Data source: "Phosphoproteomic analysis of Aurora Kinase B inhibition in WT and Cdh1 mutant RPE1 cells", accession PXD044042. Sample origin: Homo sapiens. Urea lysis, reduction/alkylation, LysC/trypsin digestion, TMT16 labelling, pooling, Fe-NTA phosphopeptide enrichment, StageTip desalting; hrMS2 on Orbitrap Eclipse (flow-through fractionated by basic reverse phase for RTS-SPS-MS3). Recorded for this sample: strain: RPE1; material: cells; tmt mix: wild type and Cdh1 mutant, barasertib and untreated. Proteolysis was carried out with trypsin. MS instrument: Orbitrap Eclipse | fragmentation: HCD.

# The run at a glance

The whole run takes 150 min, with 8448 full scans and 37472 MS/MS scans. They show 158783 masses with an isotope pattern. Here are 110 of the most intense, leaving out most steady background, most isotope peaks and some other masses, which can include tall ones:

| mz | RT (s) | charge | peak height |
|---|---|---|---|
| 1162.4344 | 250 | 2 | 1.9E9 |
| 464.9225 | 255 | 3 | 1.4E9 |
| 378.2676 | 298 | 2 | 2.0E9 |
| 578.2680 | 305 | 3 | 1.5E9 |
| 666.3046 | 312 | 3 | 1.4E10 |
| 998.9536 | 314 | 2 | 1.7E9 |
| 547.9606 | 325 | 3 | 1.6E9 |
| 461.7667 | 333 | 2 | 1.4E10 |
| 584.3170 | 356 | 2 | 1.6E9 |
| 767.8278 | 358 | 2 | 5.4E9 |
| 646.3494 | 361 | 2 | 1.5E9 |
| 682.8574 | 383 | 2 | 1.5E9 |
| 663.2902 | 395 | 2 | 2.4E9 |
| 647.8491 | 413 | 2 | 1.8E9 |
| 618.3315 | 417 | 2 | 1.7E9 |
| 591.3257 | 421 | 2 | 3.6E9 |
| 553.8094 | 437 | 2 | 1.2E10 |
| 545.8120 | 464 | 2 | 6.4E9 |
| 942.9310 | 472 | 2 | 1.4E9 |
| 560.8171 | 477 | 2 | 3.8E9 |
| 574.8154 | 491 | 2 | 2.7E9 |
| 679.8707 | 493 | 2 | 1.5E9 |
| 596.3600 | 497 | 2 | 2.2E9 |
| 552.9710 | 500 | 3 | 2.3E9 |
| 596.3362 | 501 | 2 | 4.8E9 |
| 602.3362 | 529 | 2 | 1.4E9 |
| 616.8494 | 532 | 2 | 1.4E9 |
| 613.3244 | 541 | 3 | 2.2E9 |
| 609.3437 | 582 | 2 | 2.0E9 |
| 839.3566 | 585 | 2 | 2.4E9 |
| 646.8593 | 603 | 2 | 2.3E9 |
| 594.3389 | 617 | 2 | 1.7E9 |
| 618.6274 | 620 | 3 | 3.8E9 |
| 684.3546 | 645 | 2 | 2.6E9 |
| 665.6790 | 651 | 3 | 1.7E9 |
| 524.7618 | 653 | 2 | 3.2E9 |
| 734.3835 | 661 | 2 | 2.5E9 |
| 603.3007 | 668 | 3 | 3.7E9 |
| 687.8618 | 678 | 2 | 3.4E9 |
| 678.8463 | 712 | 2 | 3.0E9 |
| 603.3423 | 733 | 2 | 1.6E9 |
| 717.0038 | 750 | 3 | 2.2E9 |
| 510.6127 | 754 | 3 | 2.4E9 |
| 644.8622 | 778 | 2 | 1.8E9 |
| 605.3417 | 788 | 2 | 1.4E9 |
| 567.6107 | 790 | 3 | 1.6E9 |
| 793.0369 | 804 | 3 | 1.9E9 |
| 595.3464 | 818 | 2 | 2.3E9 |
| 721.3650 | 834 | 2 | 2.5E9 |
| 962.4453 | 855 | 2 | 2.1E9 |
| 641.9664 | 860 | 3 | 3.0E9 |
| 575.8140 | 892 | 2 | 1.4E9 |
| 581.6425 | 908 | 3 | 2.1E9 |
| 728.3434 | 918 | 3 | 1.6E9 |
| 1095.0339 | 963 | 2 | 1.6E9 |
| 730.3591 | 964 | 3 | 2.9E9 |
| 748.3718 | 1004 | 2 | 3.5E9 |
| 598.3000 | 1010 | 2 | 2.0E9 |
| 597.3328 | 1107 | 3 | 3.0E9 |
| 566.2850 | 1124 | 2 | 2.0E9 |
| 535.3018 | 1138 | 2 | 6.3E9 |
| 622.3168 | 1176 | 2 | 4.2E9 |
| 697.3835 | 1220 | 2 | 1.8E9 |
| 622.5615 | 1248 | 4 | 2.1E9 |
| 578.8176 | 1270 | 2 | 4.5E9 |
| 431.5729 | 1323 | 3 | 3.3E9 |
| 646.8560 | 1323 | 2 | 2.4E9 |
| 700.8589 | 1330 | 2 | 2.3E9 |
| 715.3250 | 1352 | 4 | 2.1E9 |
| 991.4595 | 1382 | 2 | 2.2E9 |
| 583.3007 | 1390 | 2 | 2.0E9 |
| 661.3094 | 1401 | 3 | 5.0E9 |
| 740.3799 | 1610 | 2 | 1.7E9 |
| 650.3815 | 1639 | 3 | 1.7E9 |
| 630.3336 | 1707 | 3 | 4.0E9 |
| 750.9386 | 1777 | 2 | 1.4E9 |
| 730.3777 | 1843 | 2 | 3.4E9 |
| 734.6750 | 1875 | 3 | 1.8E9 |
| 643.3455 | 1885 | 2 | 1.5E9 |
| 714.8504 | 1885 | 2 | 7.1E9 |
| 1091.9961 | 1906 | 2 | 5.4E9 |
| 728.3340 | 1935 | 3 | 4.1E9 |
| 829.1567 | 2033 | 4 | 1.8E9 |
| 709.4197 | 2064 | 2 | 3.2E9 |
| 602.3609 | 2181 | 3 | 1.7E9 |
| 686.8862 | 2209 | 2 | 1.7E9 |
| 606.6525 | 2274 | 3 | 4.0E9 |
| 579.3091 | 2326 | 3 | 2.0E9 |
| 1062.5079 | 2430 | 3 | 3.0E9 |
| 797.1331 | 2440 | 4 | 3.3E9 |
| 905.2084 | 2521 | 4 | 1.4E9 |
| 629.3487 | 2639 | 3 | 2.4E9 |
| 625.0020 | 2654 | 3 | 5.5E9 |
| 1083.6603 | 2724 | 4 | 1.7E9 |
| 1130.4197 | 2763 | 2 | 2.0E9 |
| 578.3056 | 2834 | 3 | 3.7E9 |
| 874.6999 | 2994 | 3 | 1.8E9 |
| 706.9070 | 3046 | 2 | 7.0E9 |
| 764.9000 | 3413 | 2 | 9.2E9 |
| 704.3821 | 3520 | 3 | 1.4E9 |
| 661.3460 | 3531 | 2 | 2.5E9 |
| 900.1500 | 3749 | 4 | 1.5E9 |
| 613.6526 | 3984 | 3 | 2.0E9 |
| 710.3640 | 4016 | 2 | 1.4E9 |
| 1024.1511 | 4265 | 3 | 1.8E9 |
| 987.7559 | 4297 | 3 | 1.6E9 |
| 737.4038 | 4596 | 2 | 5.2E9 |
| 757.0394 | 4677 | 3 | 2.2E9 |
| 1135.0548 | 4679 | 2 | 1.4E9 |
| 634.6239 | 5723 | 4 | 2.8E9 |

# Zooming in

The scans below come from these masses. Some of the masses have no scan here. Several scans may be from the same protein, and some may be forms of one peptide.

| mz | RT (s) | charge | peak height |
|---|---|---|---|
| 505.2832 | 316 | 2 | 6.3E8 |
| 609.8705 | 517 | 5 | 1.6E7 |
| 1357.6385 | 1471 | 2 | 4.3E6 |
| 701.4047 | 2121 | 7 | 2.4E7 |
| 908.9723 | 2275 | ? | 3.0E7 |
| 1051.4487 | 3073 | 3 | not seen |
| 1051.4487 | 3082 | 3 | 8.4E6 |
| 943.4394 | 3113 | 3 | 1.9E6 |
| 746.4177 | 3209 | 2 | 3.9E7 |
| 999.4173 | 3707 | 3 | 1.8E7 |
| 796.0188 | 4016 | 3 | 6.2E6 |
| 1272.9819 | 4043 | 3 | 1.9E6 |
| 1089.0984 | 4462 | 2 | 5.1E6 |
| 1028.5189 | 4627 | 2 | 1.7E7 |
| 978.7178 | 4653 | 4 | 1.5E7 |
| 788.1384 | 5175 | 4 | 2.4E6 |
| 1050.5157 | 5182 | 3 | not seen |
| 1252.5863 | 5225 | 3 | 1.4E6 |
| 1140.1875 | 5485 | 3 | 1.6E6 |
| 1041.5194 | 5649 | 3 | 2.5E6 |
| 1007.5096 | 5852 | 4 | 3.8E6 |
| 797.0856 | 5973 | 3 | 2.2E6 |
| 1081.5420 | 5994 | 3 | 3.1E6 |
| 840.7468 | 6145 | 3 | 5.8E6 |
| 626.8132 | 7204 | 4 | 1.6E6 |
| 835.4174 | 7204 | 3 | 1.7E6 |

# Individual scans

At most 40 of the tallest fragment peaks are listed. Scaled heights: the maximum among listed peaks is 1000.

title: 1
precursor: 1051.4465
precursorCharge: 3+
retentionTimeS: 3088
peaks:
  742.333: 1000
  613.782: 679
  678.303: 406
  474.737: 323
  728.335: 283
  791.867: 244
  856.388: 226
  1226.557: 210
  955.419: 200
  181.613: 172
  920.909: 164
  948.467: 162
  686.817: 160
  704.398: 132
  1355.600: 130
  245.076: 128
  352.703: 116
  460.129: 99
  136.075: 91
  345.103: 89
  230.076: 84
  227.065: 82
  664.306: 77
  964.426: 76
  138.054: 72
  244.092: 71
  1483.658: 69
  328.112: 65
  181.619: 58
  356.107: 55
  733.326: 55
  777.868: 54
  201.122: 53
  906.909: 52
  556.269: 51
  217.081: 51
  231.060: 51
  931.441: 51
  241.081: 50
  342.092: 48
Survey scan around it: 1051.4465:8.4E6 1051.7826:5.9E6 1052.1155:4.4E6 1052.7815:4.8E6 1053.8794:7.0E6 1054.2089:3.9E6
Sequence: (+304.21)-RQDEDYDEQVEESLQDEDDNDVY [90%]
From: Importin-5 (IPO5, O00410)
Peak annotations:
742.333: b9++
613.782: b7++
678.303: b8++
474.737: b5++
791.867: b10++
856.388: b11++
1226.557: b7
955.419: b13-H2O++
920.909: b12++
948.467: b5
704.398: b3
1355.600: b8
245.076: int(DE)
352.703: b3++
460.129: int(DDND)
136.075: Y immonium
345.103: int(DDN)
230.076: int(DN)
227.065: int(DE-H2O)
964.426: b13++
244.092: int(QD)
1483.658: b9
733.326: b9-H2O++
201.122: int(SL)
556.269: b6++
217.081: int(ES)
231.060: int(DD)
931.441: b5-NH3

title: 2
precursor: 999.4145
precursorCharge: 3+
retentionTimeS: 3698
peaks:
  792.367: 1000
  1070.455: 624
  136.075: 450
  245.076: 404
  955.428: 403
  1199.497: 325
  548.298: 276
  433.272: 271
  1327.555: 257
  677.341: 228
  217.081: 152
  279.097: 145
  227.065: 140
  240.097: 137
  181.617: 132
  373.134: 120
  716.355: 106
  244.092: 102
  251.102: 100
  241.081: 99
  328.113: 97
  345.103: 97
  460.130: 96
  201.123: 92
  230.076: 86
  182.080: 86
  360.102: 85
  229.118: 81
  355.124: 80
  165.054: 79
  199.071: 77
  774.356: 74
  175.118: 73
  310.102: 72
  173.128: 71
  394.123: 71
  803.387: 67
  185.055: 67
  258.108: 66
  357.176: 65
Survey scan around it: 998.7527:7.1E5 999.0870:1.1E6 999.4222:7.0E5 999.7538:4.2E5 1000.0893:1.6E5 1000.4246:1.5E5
Compared with scan 1, this peptide measures about 156.10 Da lighter. Moved by the same mass: scan 1's b3 to 548.298 (b2 here), b5 to 792.367 (b4 here), b7 to 1070.455 (b6 here), b8 to 1199.497 (b7 here), b9 to 1327.555 (b8 here).
Sequence: (+304.21)-QDEDYDEQVEESLQDEDDNDVY [90%]
From: Importin-5 (IPO5, O00410)
Peak annotations:
792.367: b4
1070.455: b6
136.075: Y immonium
245.076: int(DE)
955.428: b5
1199.497: b7
548.298: b2
433.272: b1
1327.555: b8
677.341: b3
217.081: int(ES)
279.097: int(DY)
227.065: int(DE-H2O)
240.097: int(EQ-H2O)
373.134: int(DEQ)
244.092: int(QD)
251.102: int(DY-CO)
345.103: int(DDN)
460.130: int(DDND)
201.123: int(SL)
230.076: int(DN)
182.080: y1
360.102: int(DED)
229.118: int(VE)
355.124: int(DEQ-H2O)
199.071: int(ES-H2O)
774.356: b4-H2O
173.128: int(SL-CO)
394.123: int(DYD)
258.108: int(EQ)
357.176: int(EQV)

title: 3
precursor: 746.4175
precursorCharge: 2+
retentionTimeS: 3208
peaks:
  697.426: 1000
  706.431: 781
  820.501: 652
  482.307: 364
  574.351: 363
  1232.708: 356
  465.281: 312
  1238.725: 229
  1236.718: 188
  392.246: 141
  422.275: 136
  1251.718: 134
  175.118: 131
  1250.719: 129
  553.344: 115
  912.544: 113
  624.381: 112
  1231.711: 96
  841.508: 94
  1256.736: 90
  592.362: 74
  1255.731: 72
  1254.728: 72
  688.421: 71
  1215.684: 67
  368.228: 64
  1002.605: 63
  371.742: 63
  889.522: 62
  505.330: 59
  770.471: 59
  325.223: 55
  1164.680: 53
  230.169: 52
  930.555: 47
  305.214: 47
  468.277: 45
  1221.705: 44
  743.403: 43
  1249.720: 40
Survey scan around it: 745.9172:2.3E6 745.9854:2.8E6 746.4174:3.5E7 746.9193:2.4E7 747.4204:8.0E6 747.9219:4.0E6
Sequence: (+304.21)-SLS(+79.97)PVAAPPLR [99%]
From: Putative RNA-binding protein 15B (RBM15B, Q8NDT2)
Peak annotations:
697.426: p-H3PO4++
820.501: y8
482.307: y4
574.351: b3-H3PO4
465.281: y4-NH3
392.246: b1
175.118: y1
553.344: y5
912.544: b7-H3PO4
624.381: y6
841.508: b6-H3PO4
368.228: y3-NH3
1002.605: y10-H3PO4
889.522: y9-H3PO4
505.330: b2
770.471: b5-H3PO4
305.214: cleaved tag

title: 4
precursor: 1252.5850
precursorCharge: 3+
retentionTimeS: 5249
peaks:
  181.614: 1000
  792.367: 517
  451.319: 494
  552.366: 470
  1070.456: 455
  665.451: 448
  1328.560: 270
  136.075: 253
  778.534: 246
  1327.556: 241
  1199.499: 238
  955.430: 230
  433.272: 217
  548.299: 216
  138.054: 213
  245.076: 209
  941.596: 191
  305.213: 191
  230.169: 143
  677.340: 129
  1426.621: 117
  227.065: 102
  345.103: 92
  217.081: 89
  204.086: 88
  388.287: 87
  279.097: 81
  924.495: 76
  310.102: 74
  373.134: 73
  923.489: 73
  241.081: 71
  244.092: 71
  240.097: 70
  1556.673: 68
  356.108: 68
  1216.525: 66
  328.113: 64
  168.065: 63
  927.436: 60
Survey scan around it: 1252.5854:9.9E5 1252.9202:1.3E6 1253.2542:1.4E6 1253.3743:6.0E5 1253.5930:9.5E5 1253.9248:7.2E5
Compared with scan 2, the neutral mass is about 759.51 Da heavier. Recurring here: scan 2's b1, b2, b3, b4, b5, b6, b7 and b8. Moved by the same mass: that scan's y1 to 941.596 (y5 here).
Sequence: (+304.21)-QDEDYDEQVEESLQDEDDNDVYILTK(+304.21) [99%]
From: Importin-5 (IPO5, O00410)
Peak annotations:
792.367: b4
451.319: y1
552.366: y2
1070.456: b6
665.451: y3
1328.560: b8 13C
136.075: Y immonium
778.534: y4
1327.556: b8
1199.499: b7
955.430: b5
433.272: b1
548.299: b2
245.076: int(DE)
941.596: y5
305.213: cleaved tag
677.340: b3
1426.621: b9
227.065: int(DE-H2O)
345.103: int(DDN)
217.081: int(ES)
279.097: int(DY)
373.134: int(DEQ)
244.092: int(QD)
927.436: a5

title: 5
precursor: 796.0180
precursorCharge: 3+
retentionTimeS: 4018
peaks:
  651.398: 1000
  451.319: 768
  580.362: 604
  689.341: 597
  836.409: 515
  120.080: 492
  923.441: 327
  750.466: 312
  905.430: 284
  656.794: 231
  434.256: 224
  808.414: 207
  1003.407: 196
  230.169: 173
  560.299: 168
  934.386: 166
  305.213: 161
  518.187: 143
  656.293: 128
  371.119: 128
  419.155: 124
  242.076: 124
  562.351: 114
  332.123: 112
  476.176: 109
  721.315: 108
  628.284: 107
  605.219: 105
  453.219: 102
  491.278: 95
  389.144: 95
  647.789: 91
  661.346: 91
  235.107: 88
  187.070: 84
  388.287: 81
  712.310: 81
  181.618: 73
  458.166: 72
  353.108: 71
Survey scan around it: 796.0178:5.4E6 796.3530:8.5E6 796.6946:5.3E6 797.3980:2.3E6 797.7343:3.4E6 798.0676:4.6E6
Sequence: (+304.21)-EGS(+79.97)EFSFS(+79.97)DGEVAEK(+304.21) [95%]
From: Serine/threonine-protein kinase RIO2 (RIOK2, Q9BVS4)
Peak annotations:
651.398: y3
451.319: y1
580.362: y2
689.341: b4-H3PO4
836.409: b5-H3PO4
120.080: F immonium
923.441: b6-H3PO4
750.466: y4
434.256: b1
1003.407: b6-H2O
560.299: b3-H3PO4
934.386: b5
305.213: cleaved tag
562.351: y2-H2O
491.278: b2
235.107: int(FS)
187.070: int(GE)

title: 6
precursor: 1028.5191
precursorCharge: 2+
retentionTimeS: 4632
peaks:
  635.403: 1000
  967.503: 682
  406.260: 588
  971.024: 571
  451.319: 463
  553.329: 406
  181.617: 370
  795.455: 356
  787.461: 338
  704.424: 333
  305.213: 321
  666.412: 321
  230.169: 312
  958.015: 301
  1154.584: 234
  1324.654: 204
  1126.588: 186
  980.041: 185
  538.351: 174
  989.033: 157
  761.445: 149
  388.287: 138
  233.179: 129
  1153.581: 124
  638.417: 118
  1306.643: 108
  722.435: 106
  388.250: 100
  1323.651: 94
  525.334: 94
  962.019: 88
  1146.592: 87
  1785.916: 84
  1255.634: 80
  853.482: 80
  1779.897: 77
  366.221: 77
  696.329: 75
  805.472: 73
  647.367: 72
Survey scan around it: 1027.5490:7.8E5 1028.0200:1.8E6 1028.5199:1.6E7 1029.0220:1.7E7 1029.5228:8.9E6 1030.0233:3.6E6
Sequence: (+304.21)-TFLEGDWTS(+79.97)PSK(+304.21) [65%]; (+304.21)-TFLEGDWT(+79.97)SPSK(+304.21) [35%]
Same sequence; the site is what is uncertain.
From: Putative RNA-binding protein 15B (RBM15B, Q8NDT2)
Peak annotations, taking the likeliest candidate:
635.403: y3
967.503: b6
406.260: b1
451.319: y1
553.329: b2
795.455: b4
704.424: y4-H3PO4
305.213: cleaved tag
666.412: b3
538.351: y2
1153.581: b7
638.417: a3
1323.651: b9-H3PO4
525.334: a2
805.472: y5-H3PO4

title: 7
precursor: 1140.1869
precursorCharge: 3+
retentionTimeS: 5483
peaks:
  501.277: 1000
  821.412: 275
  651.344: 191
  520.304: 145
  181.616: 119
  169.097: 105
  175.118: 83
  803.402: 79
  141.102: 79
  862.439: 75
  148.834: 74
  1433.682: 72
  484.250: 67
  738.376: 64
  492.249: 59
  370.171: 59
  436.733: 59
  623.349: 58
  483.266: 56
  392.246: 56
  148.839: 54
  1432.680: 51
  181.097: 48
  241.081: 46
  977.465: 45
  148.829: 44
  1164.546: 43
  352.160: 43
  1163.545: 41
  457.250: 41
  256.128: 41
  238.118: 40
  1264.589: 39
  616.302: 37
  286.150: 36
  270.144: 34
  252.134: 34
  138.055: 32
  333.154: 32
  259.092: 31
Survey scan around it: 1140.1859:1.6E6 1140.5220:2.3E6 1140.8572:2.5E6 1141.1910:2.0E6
Sequence: (+304.21)-SQMST(+79.97)PTLEEEPASNPATWDFVDPTQR [80%]; (+304.21)-SQMSTPTLEEEPAS(+79.97)NPATWDFVDPTQR [10%]; (+304.21)-SQMSTPT(+79.97)LEEEPASNPATWDFVDPTQR [5%]
Same sequence; the site is what is uncertain.
From: Mediator of RNA polymerase II transcription subunit 13-like (MED13L, Q71F56)
Peak annotations, taking the likeliest candidate:
501.277: y4
821.412: b5-H3PO4
651.344: b3
520.304: b2
169.097: int(PA)
175.118: y1
141.102: int(PA-CO)
862.439: y7
1433.682: y12 13C
484.250: y4-NH3
738.376: b4
370.171: int(PASN)
623.349: a3
483.266: y4-H2O
392.246: b1
1432.680: y12
241.081: int(EE-H2O)
977.465: y8
1164.546: y9 13C
1163.545: y9
256.128: int(PAS)
238.118: int(PAS-H2O)
1264.589: y10
616.302: y5
286.150: y2-NH3
270.144: int(PAT)
252.134: int(PAT-H2O)
259.092: int(EE)

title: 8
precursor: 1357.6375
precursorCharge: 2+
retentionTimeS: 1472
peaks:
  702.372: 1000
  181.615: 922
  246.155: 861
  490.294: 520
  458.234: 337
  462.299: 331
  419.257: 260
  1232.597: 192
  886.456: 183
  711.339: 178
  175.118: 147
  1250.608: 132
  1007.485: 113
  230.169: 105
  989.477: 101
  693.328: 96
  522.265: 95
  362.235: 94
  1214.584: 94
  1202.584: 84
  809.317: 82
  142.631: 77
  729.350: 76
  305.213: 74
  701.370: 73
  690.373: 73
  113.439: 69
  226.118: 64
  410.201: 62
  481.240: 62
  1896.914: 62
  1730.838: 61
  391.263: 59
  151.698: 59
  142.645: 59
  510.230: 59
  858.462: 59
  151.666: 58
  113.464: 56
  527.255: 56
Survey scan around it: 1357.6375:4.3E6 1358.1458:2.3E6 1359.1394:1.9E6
Sequence: (+304.21)-GGAPDPSPGATATPGAPAQPSS(+79.97)PDAR [85%]; none of these [15%]
From: Zinc finger and BTB domain-containing protein 7A (ZBTB7A, O95365)
Peak annotations:
702.372: b5
246.155: y2
490.294: b3
458.234: y4
462.299: a3
419.257: b2
1232.597: y13-H3PO4
886.456: b7
711.339: y7-H3PO4
175.118: y1
1007.485: y10-H3PO4
522.265: int(PGAPAQ)
362.235: b1
809.317: y7
305.213: cleaved tag
226.118: int(QP)
410.201: int(PSPGA)
481.240: int(PAQPS)
1730.838: y19-H3PO4
391.263: a2
858.462: a7
527.255: y5-H3PO4

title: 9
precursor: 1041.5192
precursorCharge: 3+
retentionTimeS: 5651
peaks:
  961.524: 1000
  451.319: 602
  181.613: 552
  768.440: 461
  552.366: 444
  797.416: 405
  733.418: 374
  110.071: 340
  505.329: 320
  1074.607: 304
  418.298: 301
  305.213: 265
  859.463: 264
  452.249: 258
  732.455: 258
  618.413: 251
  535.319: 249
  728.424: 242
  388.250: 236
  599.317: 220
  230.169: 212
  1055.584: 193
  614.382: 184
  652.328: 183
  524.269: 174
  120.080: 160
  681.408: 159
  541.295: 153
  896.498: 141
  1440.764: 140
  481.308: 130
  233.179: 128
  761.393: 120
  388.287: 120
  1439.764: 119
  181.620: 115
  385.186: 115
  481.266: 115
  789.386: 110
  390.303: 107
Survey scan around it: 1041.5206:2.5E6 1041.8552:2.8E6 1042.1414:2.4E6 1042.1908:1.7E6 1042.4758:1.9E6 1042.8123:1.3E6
Sequence: (+304.21)-M(+15.99)FPTPPSLEQHPAFS(+79.97)PVMNYK(+304.21) [85%]; none of these [15%]
From: Mediator of RNA polymerase II transcription subunit 13-like (MED13L, Q71F56)
Peak annotations:
451.319: y1
797.416: b4
733.418: b4-CH4SO
110.071: H immonium
305.213: cleaved tag
859.463: y4
452.249: b1
535.319: b2-CH4SO
728.424: y3
599.317: b2
1055.584: y6
614.382: y2
652.328: int(PPSLEQ)
524.269: int(PPSLE)
120.080: F immonium
1440.764: y10-H3PO4 13C
1439.764: y10-H3PO4

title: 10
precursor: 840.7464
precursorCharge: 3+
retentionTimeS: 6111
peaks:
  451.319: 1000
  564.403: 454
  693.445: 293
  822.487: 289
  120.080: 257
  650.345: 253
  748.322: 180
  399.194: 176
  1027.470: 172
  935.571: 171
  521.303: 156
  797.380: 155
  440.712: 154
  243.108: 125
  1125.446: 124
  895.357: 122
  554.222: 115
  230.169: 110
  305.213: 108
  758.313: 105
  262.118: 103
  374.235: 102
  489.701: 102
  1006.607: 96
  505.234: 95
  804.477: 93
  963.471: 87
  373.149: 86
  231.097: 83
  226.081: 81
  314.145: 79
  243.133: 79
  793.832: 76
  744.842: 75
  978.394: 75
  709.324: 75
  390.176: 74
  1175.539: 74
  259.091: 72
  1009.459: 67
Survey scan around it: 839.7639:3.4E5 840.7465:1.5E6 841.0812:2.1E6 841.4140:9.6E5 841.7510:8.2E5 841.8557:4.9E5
Sequence: (+304.21)-S(+79.97)FEM(+15.99)TEFNQALEEIK(+304.21) [99%]
From: Serine/threonine-protein kinase RIO2 (RIOK2, Q9BVS4)
Peak annotations:
451.319: y1
564.403: y2
693.445: y3
822.487: y4
120.080: F immonium
650.345: b3-H3PO4
748.322: b3
1027.470: b6-H3PO4
935.571: y5
521.303: b2-H3PO4
797.380: b4-H3PO4
243.108: int(NQ)
1125.446: b6
895.357: b4
305.213: cleaved tag
262.118: int(FN)
1006.607: y6
804.477: y4-H2O
231.097: int(TE)
314.145: int(NQA)
243.133: int(LE)
978.394: b5-H2O
390.176: int(FNQ)
259.091: int(EE)

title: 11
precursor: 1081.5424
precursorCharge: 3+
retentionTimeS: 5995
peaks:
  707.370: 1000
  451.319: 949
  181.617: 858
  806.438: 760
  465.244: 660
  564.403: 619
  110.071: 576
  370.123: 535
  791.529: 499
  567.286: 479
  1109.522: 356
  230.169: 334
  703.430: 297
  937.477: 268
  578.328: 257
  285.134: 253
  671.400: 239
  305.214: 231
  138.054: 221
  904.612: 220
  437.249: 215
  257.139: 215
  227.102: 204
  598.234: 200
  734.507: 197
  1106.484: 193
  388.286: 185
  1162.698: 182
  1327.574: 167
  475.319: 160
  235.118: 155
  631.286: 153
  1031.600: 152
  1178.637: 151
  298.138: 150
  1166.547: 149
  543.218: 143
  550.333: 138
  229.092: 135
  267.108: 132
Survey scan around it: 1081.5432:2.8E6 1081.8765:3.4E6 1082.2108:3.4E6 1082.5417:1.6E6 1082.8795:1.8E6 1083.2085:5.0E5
Sequence: (+304.21)-C(+57.02)IEVMGDGC(+57.02)LNNEHFEELGGILK(+304.21) [99%]
From: Importin-5 (IPO5, O00410)
Peak annotations:
707.370: b3
451.319: y1
806.438: b4
465.244: b1
564.403: y2
110.071: H immonium
791.529: y5
1109.522: b7
937.477: b5
578.328: b2
285.134: int(HF)
305.214: cleaved tag
904.612: y6
437.249: a1
257.139: int(HF-CO)
734.507: y4
1162.698: y8
1166.547: b8
543.218: int(EHFE)
550.333: a2
229.092: int(NN)
267.108: int(EH)

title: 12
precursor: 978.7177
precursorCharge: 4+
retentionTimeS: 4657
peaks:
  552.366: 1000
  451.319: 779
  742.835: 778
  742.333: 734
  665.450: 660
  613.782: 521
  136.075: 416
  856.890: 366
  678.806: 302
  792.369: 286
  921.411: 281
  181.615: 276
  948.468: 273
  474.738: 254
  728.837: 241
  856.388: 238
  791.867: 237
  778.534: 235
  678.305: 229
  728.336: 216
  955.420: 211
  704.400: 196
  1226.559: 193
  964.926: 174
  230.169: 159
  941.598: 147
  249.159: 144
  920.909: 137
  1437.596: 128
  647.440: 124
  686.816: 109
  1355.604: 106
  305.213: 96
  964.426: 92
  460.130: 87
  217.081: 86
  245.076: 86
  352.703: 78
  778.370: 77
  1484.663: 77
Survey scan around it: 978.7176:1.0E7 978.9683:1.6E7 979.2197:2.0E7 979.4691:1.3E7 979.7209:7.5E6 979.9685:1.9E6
Compared with scan 4, this peptide measures about 156.11 Da heavier. Shared peaks include that scan's y1, y2, y3, y4 and y5. Moved by the same mass: that scan's b2 to 704.400 (b3 here), b4 to 948.468 (b5 here), b6 to 1226.559 (b7 here), b7 to 1355.604 (b8 here).
Sequence: (+304.21)-RQDEDYDEQVEESLQDEDDNDVYILTK(+304.21) [99%]
From: Importin-5 (IPO5, O00410)
Peak annotations:
552.366: y2
451.319: y1
742.835: b9++ 13C
742.333: b9++
665.450: y3
613.782: b7++
136.075: Y immonium
856.890: b11++ 13C
678.806: b8++ 13C
792.369: b10++ 13C
921.411: b12++ 13C
948.468: b5
474.738: b5++
856.388: b11++
791.867: b10++
778.534: y4
678.305: b8++
955.420: b13-H2O++
704.400: b3
1226.559: b7
964.926: b13++ 13C
941.598: y5
920.909: b12++
647.440: y3-H2O
1355.604: b8
305.213: cleaved tag
964.426: b13++
460.130: int(DDND)
217.081: int(ES)
245.076: int(DE)
352.703: b3++

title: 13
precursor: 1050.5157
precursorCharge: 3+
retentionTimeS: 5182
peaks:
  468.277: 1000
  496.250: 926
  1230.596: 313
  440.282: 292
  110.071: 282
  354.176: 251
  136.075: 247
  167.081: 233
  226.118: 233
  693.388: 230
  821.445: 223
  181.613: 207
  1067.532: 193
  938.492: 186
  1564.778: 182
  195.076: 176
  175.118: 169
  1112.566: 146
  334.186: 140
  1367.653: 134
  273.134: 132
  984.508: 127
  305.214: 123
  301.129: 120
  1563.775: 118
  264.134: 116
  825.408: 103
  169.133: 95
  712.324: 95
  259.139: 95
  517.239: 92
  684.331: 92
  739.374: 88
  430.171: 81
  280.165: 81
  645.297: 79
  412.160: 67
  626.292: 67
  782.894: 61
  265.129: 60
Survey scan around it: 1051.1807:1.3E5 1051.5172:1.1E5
Sequence: (+304.21)-YPQQYQPS(+79.97)PLPVHYELLTDGYTR [99%]
From: Putative RNA-binding protein 15B (RBM15B, Q8NDT2)
Peak annotations:
468.277: b1
496.250: y4
1230.596: y10
440.282: a1
110.071: H immonium
354.176: int(PQQ)
136.075: Y immonium
226.118: int(PQ)
693.388: b3
821.445: b4
1067.532: y9
938.492: y8
1564.778: y13 13C
175.118: y1
1112.566: b6
334.186: int(PVH)
1367.653: y11
273.134: int(HY-CO)
984.508: b5
305.214: cleaved tag
301.129: int(HY)
1563.775: y13
825.408: y7
712.324: y6
259.139: y2-NH3
517.239: int(PQQY)
684.331: y11++
739.374: int(PVHYEL)
430.171: int(HYE)
645.297: int(PQQYQ)
412.160: int(HYE-H2O)
626.292: int(PVHYE)

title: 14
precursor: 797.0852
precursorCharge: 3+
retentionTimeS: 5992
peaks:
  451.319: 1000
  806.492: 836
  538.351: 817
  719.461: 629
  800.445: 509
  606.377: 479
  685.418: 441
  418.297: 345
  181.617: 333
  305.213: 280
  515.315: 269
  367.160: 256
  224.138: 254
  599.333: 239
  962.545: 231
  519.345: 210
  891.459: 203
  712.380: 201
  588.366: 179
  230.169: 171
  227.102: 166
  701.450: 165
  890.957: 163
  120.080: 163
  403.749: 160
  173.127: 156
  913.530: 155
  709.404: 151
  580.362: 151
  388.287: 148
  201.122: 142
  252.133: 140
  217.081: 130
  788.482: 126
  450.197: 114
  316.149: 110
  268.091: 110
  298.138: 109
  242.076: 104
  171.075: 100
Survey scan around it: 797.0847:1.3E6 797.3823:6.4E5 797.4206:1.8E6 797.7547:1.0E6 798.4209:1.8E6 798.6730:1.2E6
Sequence: (+304.21)-ITSLSSS(+79.97)LDTSLDFSK(+304.21) [55%]; (+304.21)-ITSLSS(+79.97)SLDTSLDFSK(+304.21) [25%]; (+304.21)-ITSLSSSLDTS(+79.97)LDFSK(+304.21) [10%]; (+304.21)-ITSLSSSLDT(+79.97)SLDFSK(+304.21) [5%]
Same sequence; the site is what is uncertain.
From: UV radiation resistance-associated gene protein (UVRAG, Q9P2Y5)
Peak annotations, taking the likeliest candidate:
451.319: y1
806.492: b5
538.351: y2
719.461: b4
800.445: y4
606.377: b3
685.418: y3
418.297: b1
305.213: cleaved tag
962.545: b7-H3PO4
519.345: b2
588.366: b3-H2O
701.450: b4-H2O
120.080: F immonium
173.127: int(SL-CO)
913.530: y5
201.122: int(SL)
217.081: int(DT)
788.482: b5-H2O
316.149: int(SLD)
298.138: int(SLD-H2O)

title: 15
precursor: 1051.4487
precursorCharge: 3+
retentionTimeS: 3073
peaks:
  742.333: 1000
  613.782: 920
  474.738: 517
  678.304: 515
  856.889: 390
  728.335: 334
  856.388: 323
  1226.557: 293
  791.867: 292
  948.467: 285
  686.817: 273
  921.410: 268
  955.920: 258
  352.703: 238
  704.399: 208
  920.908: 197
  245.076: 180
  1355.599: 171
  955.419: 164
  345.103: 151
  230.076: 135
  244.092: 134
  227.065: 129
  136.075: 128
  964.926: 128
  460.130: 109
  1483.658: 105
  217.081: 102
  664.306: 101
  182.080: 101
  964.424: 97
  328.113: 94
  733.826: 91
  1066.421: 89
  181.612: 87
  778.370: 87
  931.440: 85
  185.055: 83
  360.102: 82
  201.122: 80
The same precursor as scan 1 and at about the same time. Shared peaks include scan 1's b8, b8++, b9, b9++, b10++, b11++, b12++ and b13++.
Sequence: (+304.21)-RQDEDYDEQVEESLQDEDDNDVY [90%]
From: Importin-5 (IPO5, O00410)
Peak annotations:
742.333: b9++
613.782: b7++
474.738: b5++
678.304: b8++
856.889: b11++ 13C
856.388: b11++
1226.557: b7
791.867: b10++
948.467: b5
921.410: b12++ 13C
955.920: b13-NH3++
352.703: b3++
704.399: b3
920.908: b12++
245.076: int(DE)
1355.599: b8
955.419: b13-H2O++
345.103: int(DDN)
230.076: int(DN)
244.092: int(QD)
227.065: int(DE-H2O)
136.075: Y immonium
964.926: b13++ 13C
460.130: int(DDND)
1483.658: b9
217.081: int(ES)
182.080: y1
964.424: b13++
733.826: b9-NH3++
931.440: b5-NH3
360.102: int(DED)
201.122: int(SL)

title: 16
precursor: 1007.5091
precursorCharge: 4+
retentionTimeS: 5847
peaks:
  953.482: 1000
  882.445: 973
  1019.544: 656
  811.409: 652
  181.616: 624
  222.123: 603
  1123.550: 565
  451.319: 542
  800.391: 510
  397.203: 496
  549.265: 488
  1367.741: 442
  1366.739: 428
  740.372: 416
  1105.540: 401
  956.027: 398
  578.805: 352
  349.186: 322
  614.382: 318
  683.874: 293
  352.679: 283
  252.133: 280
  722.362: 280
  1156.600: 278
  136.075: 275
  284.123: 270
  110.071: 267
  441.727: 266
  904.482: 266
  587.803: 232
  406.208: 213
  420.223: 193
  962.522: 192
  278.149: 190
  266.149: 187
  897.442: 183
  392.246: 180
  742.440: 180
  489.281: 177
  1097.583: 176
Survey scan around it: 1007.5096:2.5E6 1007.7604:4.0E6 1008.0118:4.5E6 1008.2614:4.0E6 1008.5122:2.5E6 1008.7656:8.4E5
Sequence: (+304.21)-SSSSSAAAST(+79.97)PPPGPPAPADPLGYLPLHGGYQYK(+304.21) [55%]; (+304.21)-SSSSSAAAS(+79.97)TPPPGPPAPADPLGYLPLHGGYQYK(+304.21) [30%]; (+304.21)-SSSSSAAASTPPPGPPAPADPLGY(+79.97)LPLHGGYQYK(+304.21) [5%]
Same sequence; the site is what is uncertain.
From: Putative RNA-binding protein 15B (RBM15B, Q8NDT2)
Peak annotations, taking the likeliest candidate:
953.482: b8
882.445: b7
1019.544: y6
811.409: b6
1123.550: b10-H3PO4
451.319: y1
549.265: int(PPAPAD)
1367.741: y9 13C
1366.739: y9
740.372: b5
578.805: y7++
349.186: int(PPPG)
614.382: y2
683.874: y9++
252.133: int(PPG)
722.362: b5-H2O
1156.600: y7
136.075: Y immonium
284.123: int(PAD)
110.071: H immonium
420.223: int(PGPPA)
962.522: y5
266.149: int(PPA)
392.246: b1
742.440: y3

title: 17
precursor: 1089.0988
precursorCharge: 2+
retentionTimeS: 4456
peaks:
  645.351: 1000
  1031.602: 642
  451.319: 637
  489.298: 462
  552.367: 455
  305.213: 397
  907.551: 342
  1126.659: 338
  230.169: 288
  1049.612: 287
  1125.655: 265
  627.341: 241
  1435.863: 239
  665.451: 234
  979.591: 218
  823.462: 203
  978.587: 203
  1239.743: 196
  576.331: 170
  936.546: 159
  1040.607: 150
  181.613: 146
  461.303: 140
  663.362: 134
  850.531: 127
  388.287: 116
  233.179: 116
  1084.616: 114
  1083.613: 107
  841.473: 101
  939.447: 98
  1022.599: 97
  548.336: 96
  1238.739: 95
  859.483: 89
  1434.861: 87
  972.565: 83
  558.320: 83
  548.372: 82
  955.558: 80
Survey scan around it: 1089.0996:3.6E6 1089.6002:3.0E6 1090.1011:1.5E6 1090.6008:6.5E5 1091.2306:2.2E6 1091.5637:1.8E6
Sequence: no confident match

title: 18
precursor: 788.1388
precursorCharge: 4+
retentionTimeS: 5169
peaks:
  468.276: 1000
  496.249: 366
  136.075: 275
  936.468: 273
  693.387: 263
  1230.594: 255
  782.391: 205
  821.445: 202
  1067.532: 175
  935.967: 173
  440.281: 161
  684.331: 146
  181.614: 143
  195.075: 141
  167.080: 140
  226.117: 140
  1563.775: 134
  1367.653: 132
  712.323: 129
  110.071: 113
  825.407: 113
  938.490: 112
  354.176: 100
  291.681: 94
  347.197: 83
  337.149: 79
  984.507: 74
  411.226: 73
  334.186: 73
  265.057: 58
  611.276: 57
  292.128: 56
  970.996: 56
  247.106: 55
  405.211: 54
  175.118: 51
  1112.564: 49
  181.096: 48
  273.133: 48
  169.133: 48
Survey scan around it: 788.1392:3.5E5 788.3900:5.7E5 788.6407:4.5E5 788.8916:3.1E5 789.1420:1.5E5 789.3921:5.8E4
Same neutral mass as scan 13, at another charge and at about the same time. Recurring here: that scan's y6, y7, y8, y9, y10, y11, y11++ and y13.
Sequence: (+304.21)-YPQQYQPS(+79.97)PLPVHYELLTDGYTR [99%]
From: Putative RNA-binding protein 15B (RBM15B, Q8NDT2)
Peak annotations:
468.276: b1
496.249: y4
136.075: Y immonium
693.387: b3
1230.594: y10
782.391: y13++
821.445: b4
1067.532: y9
440.281: a1
684.331: y11++
226.117: int(PQ)
1563.775: y13
1367.653: y11
712.323: y6
110.071: H immonium
825.407: y7
938.490: y8
354.176: int(PQQ)
984.507: b5
334.186: int(PVH)
265.057: int(PS(+79.97))
611.276: y5
292.128: int(QY)
175.118: y1
1112.564: b6

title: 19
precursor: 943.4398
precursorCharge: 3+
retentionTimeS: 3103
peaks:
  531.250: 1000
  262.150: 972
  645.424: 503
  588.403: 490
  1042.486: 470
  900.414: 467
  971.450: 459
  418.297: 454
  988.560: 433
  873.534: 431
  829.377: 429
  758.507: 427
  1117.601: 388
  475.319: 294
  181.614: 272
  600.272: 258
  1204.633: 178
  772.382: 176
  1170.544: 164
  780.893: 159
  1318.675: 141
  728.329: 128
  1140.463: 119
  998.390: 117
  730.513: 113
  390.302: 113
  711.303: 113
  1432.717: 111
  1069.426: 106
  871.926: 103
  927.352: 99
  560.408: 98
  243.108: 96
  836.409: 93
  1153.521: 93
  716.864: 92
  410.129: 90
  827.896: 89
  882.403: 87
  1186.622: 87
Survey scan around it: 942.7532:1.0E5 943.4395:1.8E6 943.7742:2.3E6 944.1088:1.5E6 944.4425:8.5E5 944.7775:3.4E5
Sequence: (+304.21)-LGLGLDDESNNQQAAATQS(+79.97)PGDSR [99%]
From: Histone acetyltransferase p300 (EP300, Q09472)
Peak annotations:
531.250: y5
262.150: y2
645.424: b4
588.403: b3
1042.486: y11-H3PO4
900.414: y9-H3PO4
971.450: y10-H3PO4
418.297: b1
988.560: b7
873.534: b6
829.377: y8-H3PO4
758.507: b5
1117.601: b8
475.319: b2
600.272: y6-H3PO4
1204.633: b9
1170.544: y12-H3PO4
1318.675: b10
728.329: y7-H3PO4
1140.463: y11
998.390: y9
730.513: a5
390.302: a1
1432.717: b11
1069.426: y10
927.352: y8
560.408: a3
243.108: int(NQ)
1186.622: b9-H2O

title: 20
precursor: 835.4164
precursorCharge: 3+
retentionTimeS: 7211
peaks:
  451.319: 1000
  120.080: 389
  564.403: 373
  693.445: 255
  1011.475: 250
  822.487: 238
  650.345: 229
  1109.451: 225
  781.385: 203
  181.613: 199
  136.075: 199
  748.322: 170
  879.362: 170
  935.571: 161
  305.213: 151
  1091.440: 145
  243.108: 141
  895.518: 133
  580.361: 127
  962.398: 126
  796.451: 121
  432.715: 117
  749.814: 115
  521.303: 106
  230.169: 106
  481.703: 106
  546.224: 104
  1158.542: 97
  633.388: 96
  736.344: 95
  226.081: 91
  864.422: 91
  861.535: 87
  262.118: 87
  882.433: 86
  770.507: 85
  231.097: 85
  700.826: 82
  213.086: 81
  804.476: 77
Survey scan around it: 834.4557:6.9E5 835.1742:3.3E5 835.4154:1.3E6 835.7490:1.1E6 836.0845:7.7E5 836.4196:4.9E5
Relative to scan 10, this peptide measures about 15.99 Da lighter. Shared peaks include scan 10's b3, y1, y2, y3, y4 and y5. Shifted by that mass: that scan's b4 to 879.362, b6 to 1109.451.
Sequence: (+304.21)-S(+79.97)FEMTEFNQALEEIK(+304.21) [99%]
From: Serine/threonine-protein kinase RIO2 (RIOK2, Q9BVS4)
Peak annotations:
451.319: y1
120.080: F immonium
564.403: y2
693.445: y3
1011.475: b6-H3PO4
822.487: y4
650.345: b3-H3PO4
1109.451: b6
781.385: b4-H3PO4
748.322: b3
879.362: b4
935.571: y5
305.213: cleaved tag
1091.440: b6-H2O
243.108: int(NQ)
962.398: b5-H2O
521.303: b2-H3PO4
1158.542: b7-H3PO4
262.118: int(FN)
882.433: b5-H3PO4
231.097: int(TE)
213.086: int(TE-H2O)
804.476: y4-H2O

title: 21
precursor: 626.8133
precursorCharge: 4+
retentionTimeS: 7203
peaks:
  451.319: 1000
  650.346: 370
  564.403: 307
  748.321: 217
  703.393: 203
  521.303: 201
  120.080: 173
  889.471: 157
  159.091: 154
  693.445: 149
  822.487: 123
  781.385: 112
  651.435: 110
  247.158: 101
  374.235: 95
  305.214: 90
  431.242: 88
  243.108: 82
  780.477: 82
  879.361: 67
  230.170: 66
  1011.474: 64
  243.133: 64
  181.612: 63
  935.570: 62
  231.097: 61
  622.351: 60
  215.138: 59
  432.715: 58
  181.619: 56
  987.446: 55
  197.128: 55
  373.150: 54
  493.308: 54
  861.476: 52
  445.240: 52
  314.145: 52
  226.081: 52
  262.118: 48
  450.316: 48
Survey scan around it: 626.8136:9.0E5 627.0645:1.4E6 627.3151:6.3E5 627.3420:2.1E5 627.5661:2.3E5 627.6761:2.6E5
The same neutral mass as scan 20, at another charge and at about the same time. Shared peaks include scan 20's b3, b4, y1, y2, y3, y4 and y5.
Sequence: (+304.21)-S(+79.97)FEMTEFNQALEEIK(+304.21) [99%]
From: Serine/threonine-protein kinase RIO2 (RIOK2, Q9BVS4)
Peak annotations:
451.319: y1
650.346: b3-H3PO4
564.403: y2
748.321: b3
521.303: b2-H3PO4
120.080: F immonium
693.445: y3
822.487: y4
781.385: b4-H3PO4
305.214: cleaved tag
243.108: int(NQ)
879.361: b4
1011.474: b6-H3PO4
243.133: int(LE)
935.570: y5
231.097: int(TE)
215.138: int(LE-CO)
314.145: int(NQA)
262.118: int(FN)

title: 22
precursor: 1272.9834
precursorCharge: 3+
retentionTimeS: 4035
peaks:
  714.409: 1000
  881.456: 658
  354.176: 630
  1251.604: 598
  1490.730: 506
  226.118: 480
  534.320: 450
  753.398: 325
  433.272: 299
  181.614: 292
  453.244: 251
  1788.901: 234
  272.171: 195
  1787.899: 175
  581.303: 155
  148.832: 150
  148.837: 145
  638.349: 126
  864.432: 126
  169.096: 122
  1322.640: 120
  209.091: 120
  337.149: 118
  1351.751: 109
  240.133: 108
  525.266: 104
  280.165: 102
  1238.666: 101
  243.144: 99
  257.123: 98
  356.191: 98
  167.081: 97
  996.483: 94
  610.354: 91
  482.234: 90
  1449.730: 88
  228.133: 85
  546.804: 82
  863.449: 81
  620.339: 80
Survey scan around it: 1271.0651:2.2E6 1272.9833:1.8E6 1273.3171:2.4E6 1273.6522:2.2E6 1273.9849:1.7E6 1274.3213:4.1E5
Sequence: (+304.21)-QTPT(+79.97)PPTTQLPQQVQPSLPAAPSADQPQQQPR [80%]; none of these [20%]
From: Histone acetyltransferase p300 (EP300, Q09472), if the peptide is right
Peak annotations:
714.409: b4-H3PO4
881.456: y7
354.176: int(PQQ)
1251.604: y11
1490.730: y14
226.118: int(PQ)
534.320: b2
753.398: y6
433.272: b1
453.244: int(PQQV)
1788.901: y17 13C
272.171: y2
1787.899: y17
581.303: int(PQQVQ)
638.349: int(PPTTQL)
864.432: y7-NH3
169.096: int(PA)
1322.640: y12
1351.751: b10-H3PO4
240.133: int(PAA)
525.266: int(PPTTQ)
1238.666: b9-H3PO4
257.123: int(QQ)
356.191: int(QQV)
996.483: y8
482.234: int(QPQQ)
1449.730: b10
228.133: int(QV)

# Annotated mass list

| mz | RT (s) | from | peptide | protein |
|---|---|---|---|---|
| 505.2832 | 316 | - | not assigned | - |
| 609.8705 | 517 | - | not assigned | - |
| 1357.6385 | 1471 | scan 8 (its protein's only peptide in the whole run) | (+304.21)-GGAPDPSPGATATPGAPAQPSS(+79.97)PDAR | ZBTB7A (rests on one peptide) |
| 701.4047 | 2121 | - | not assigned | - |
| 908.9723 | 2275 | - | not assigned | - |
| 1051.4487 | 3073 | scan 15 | (+304.21)-RQDEDYDEQVEESLQDEDDNDVY | IPO5 |
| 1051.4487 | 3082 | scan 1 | (+304.21)-RQDEDYDEQVEESLQDEDDNDVY | IPO5 |
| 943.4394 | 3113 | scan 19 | (+304.21)-LGLGLDDESNNQQAAATQS(+79.97)PGDSR | EP300 |
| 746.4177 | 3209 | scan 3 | (+304.21)-SLS(+79.97)PVAAPPLR | RBM15B |
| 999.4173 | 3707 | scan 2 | (+304.21)-QDEDYDEQVEESLQDEDDNDVY | IPO5 |
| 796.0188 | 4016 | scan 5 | (+304.21)-EGS(+79.97)EFSFS(+79.97)DGEVAEK(+304.21) | RIOK2 |
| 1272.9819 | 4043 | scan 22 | (+304.21)-QTPT(+79.97)PPTTQLPQQVQPSLPAAPSADQPQQQPR (uncertain) | EP300, if the peptide is right |
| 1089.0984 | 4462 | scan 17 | not assigned | - |
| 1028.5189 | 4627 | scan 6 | (+304.21)-TFLEGDWTS(+79.97)PSK(+304.21) (site uncertain) | RBM15B |
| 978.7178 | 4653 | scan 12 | (+304.21)-RQDEDYDEQVEESLQDEDDNDVYILTK(+304.21) | IPO5 |
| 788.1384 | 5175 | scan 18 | (+304.21)-YPQQYQPS(+79.97)PLPVHYELLTDGYTR | RBM15B |
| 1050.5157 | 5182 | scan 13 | (+304.21)-YPQQYQPS(+79.97)PLPVHYELLTDGYTR | RBM15B |
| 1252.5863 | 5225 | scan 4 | (+304.21)-QDEDYDEQVEESLQDEDDNDVYILTK(+304.21) | IPO5 |
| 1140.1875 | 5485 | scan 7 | (+304.21)-SQMST(+79.97)PTLEEEPASNPATWDFVDPTQR (site uncertain) | MED13L |
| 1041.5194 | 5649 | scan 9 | (+304.21)-M(+15.99)FPTPPSLEQHPAFS(+79.97)PVMNYK(+304.21) | MED13L |
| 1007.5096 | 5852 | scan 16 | (+304.21)-SSSSSAAAST(+79.97)PPPGPPAPADPLGYLPLHGGYQYK(+304.21) (site uncertain) | RBM15B |
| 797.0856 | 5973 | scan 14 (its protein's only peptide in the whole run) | (+304.21)-ITSLSSS(+79.97)LDTSLDFSK(+304.21) (site uncertain) | UVRAG (rests on one peptide) |
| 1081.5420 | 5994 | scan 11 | (+304.21)-C(+57.02)IEVMGDGC(+57.02)LNNEHFEELGGILK(+304.21) | IPO5 |
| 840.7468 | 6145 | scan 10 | (+304.21)-S(+79.97)FEM(+15.99)TEFNQALEEIK(+304.21) | RIOK2 |
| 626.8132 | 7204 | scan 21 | (+304.21)-S(+79.97)FEMTEFNQALEEIK(+304.21) | RIOK2 |
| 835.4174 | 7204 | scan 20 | (+304.21)-S(+79.97)FEMTEFNQALEEIK(+304.21) | RIOK2 |

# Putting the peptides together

- Scans 1, 2, 4, 11, 12 and 15: 5 peptides of Importin-5 (IPO5, O00410). These scans cover residues 776-798 and 815-841 of its 1097 residues.
- Scans 3, 6, 13, 16 and 18: 4 peptides of Putative RNA-binding protein 15B (RBM15B, Q8NDT2). These scans cover residues 229-262, 265-275, 497-519 and 544-555 of its 890 residues.
- Scans 5, 10, 20 and 21: 2 peptides of Serine/threonine-protein kinase RIO2 (RIOK2, Q9BVS4). These scans cover residues 330-344 and 390-404 of its 552 residues.
- Scans 7 and 9: 2 peptides of Mediator of RNA polymerase II transcription subunit 13-like (MED13L, Q71F56). These scans cover residues 394-420 and 864-884 of its 2210 residues.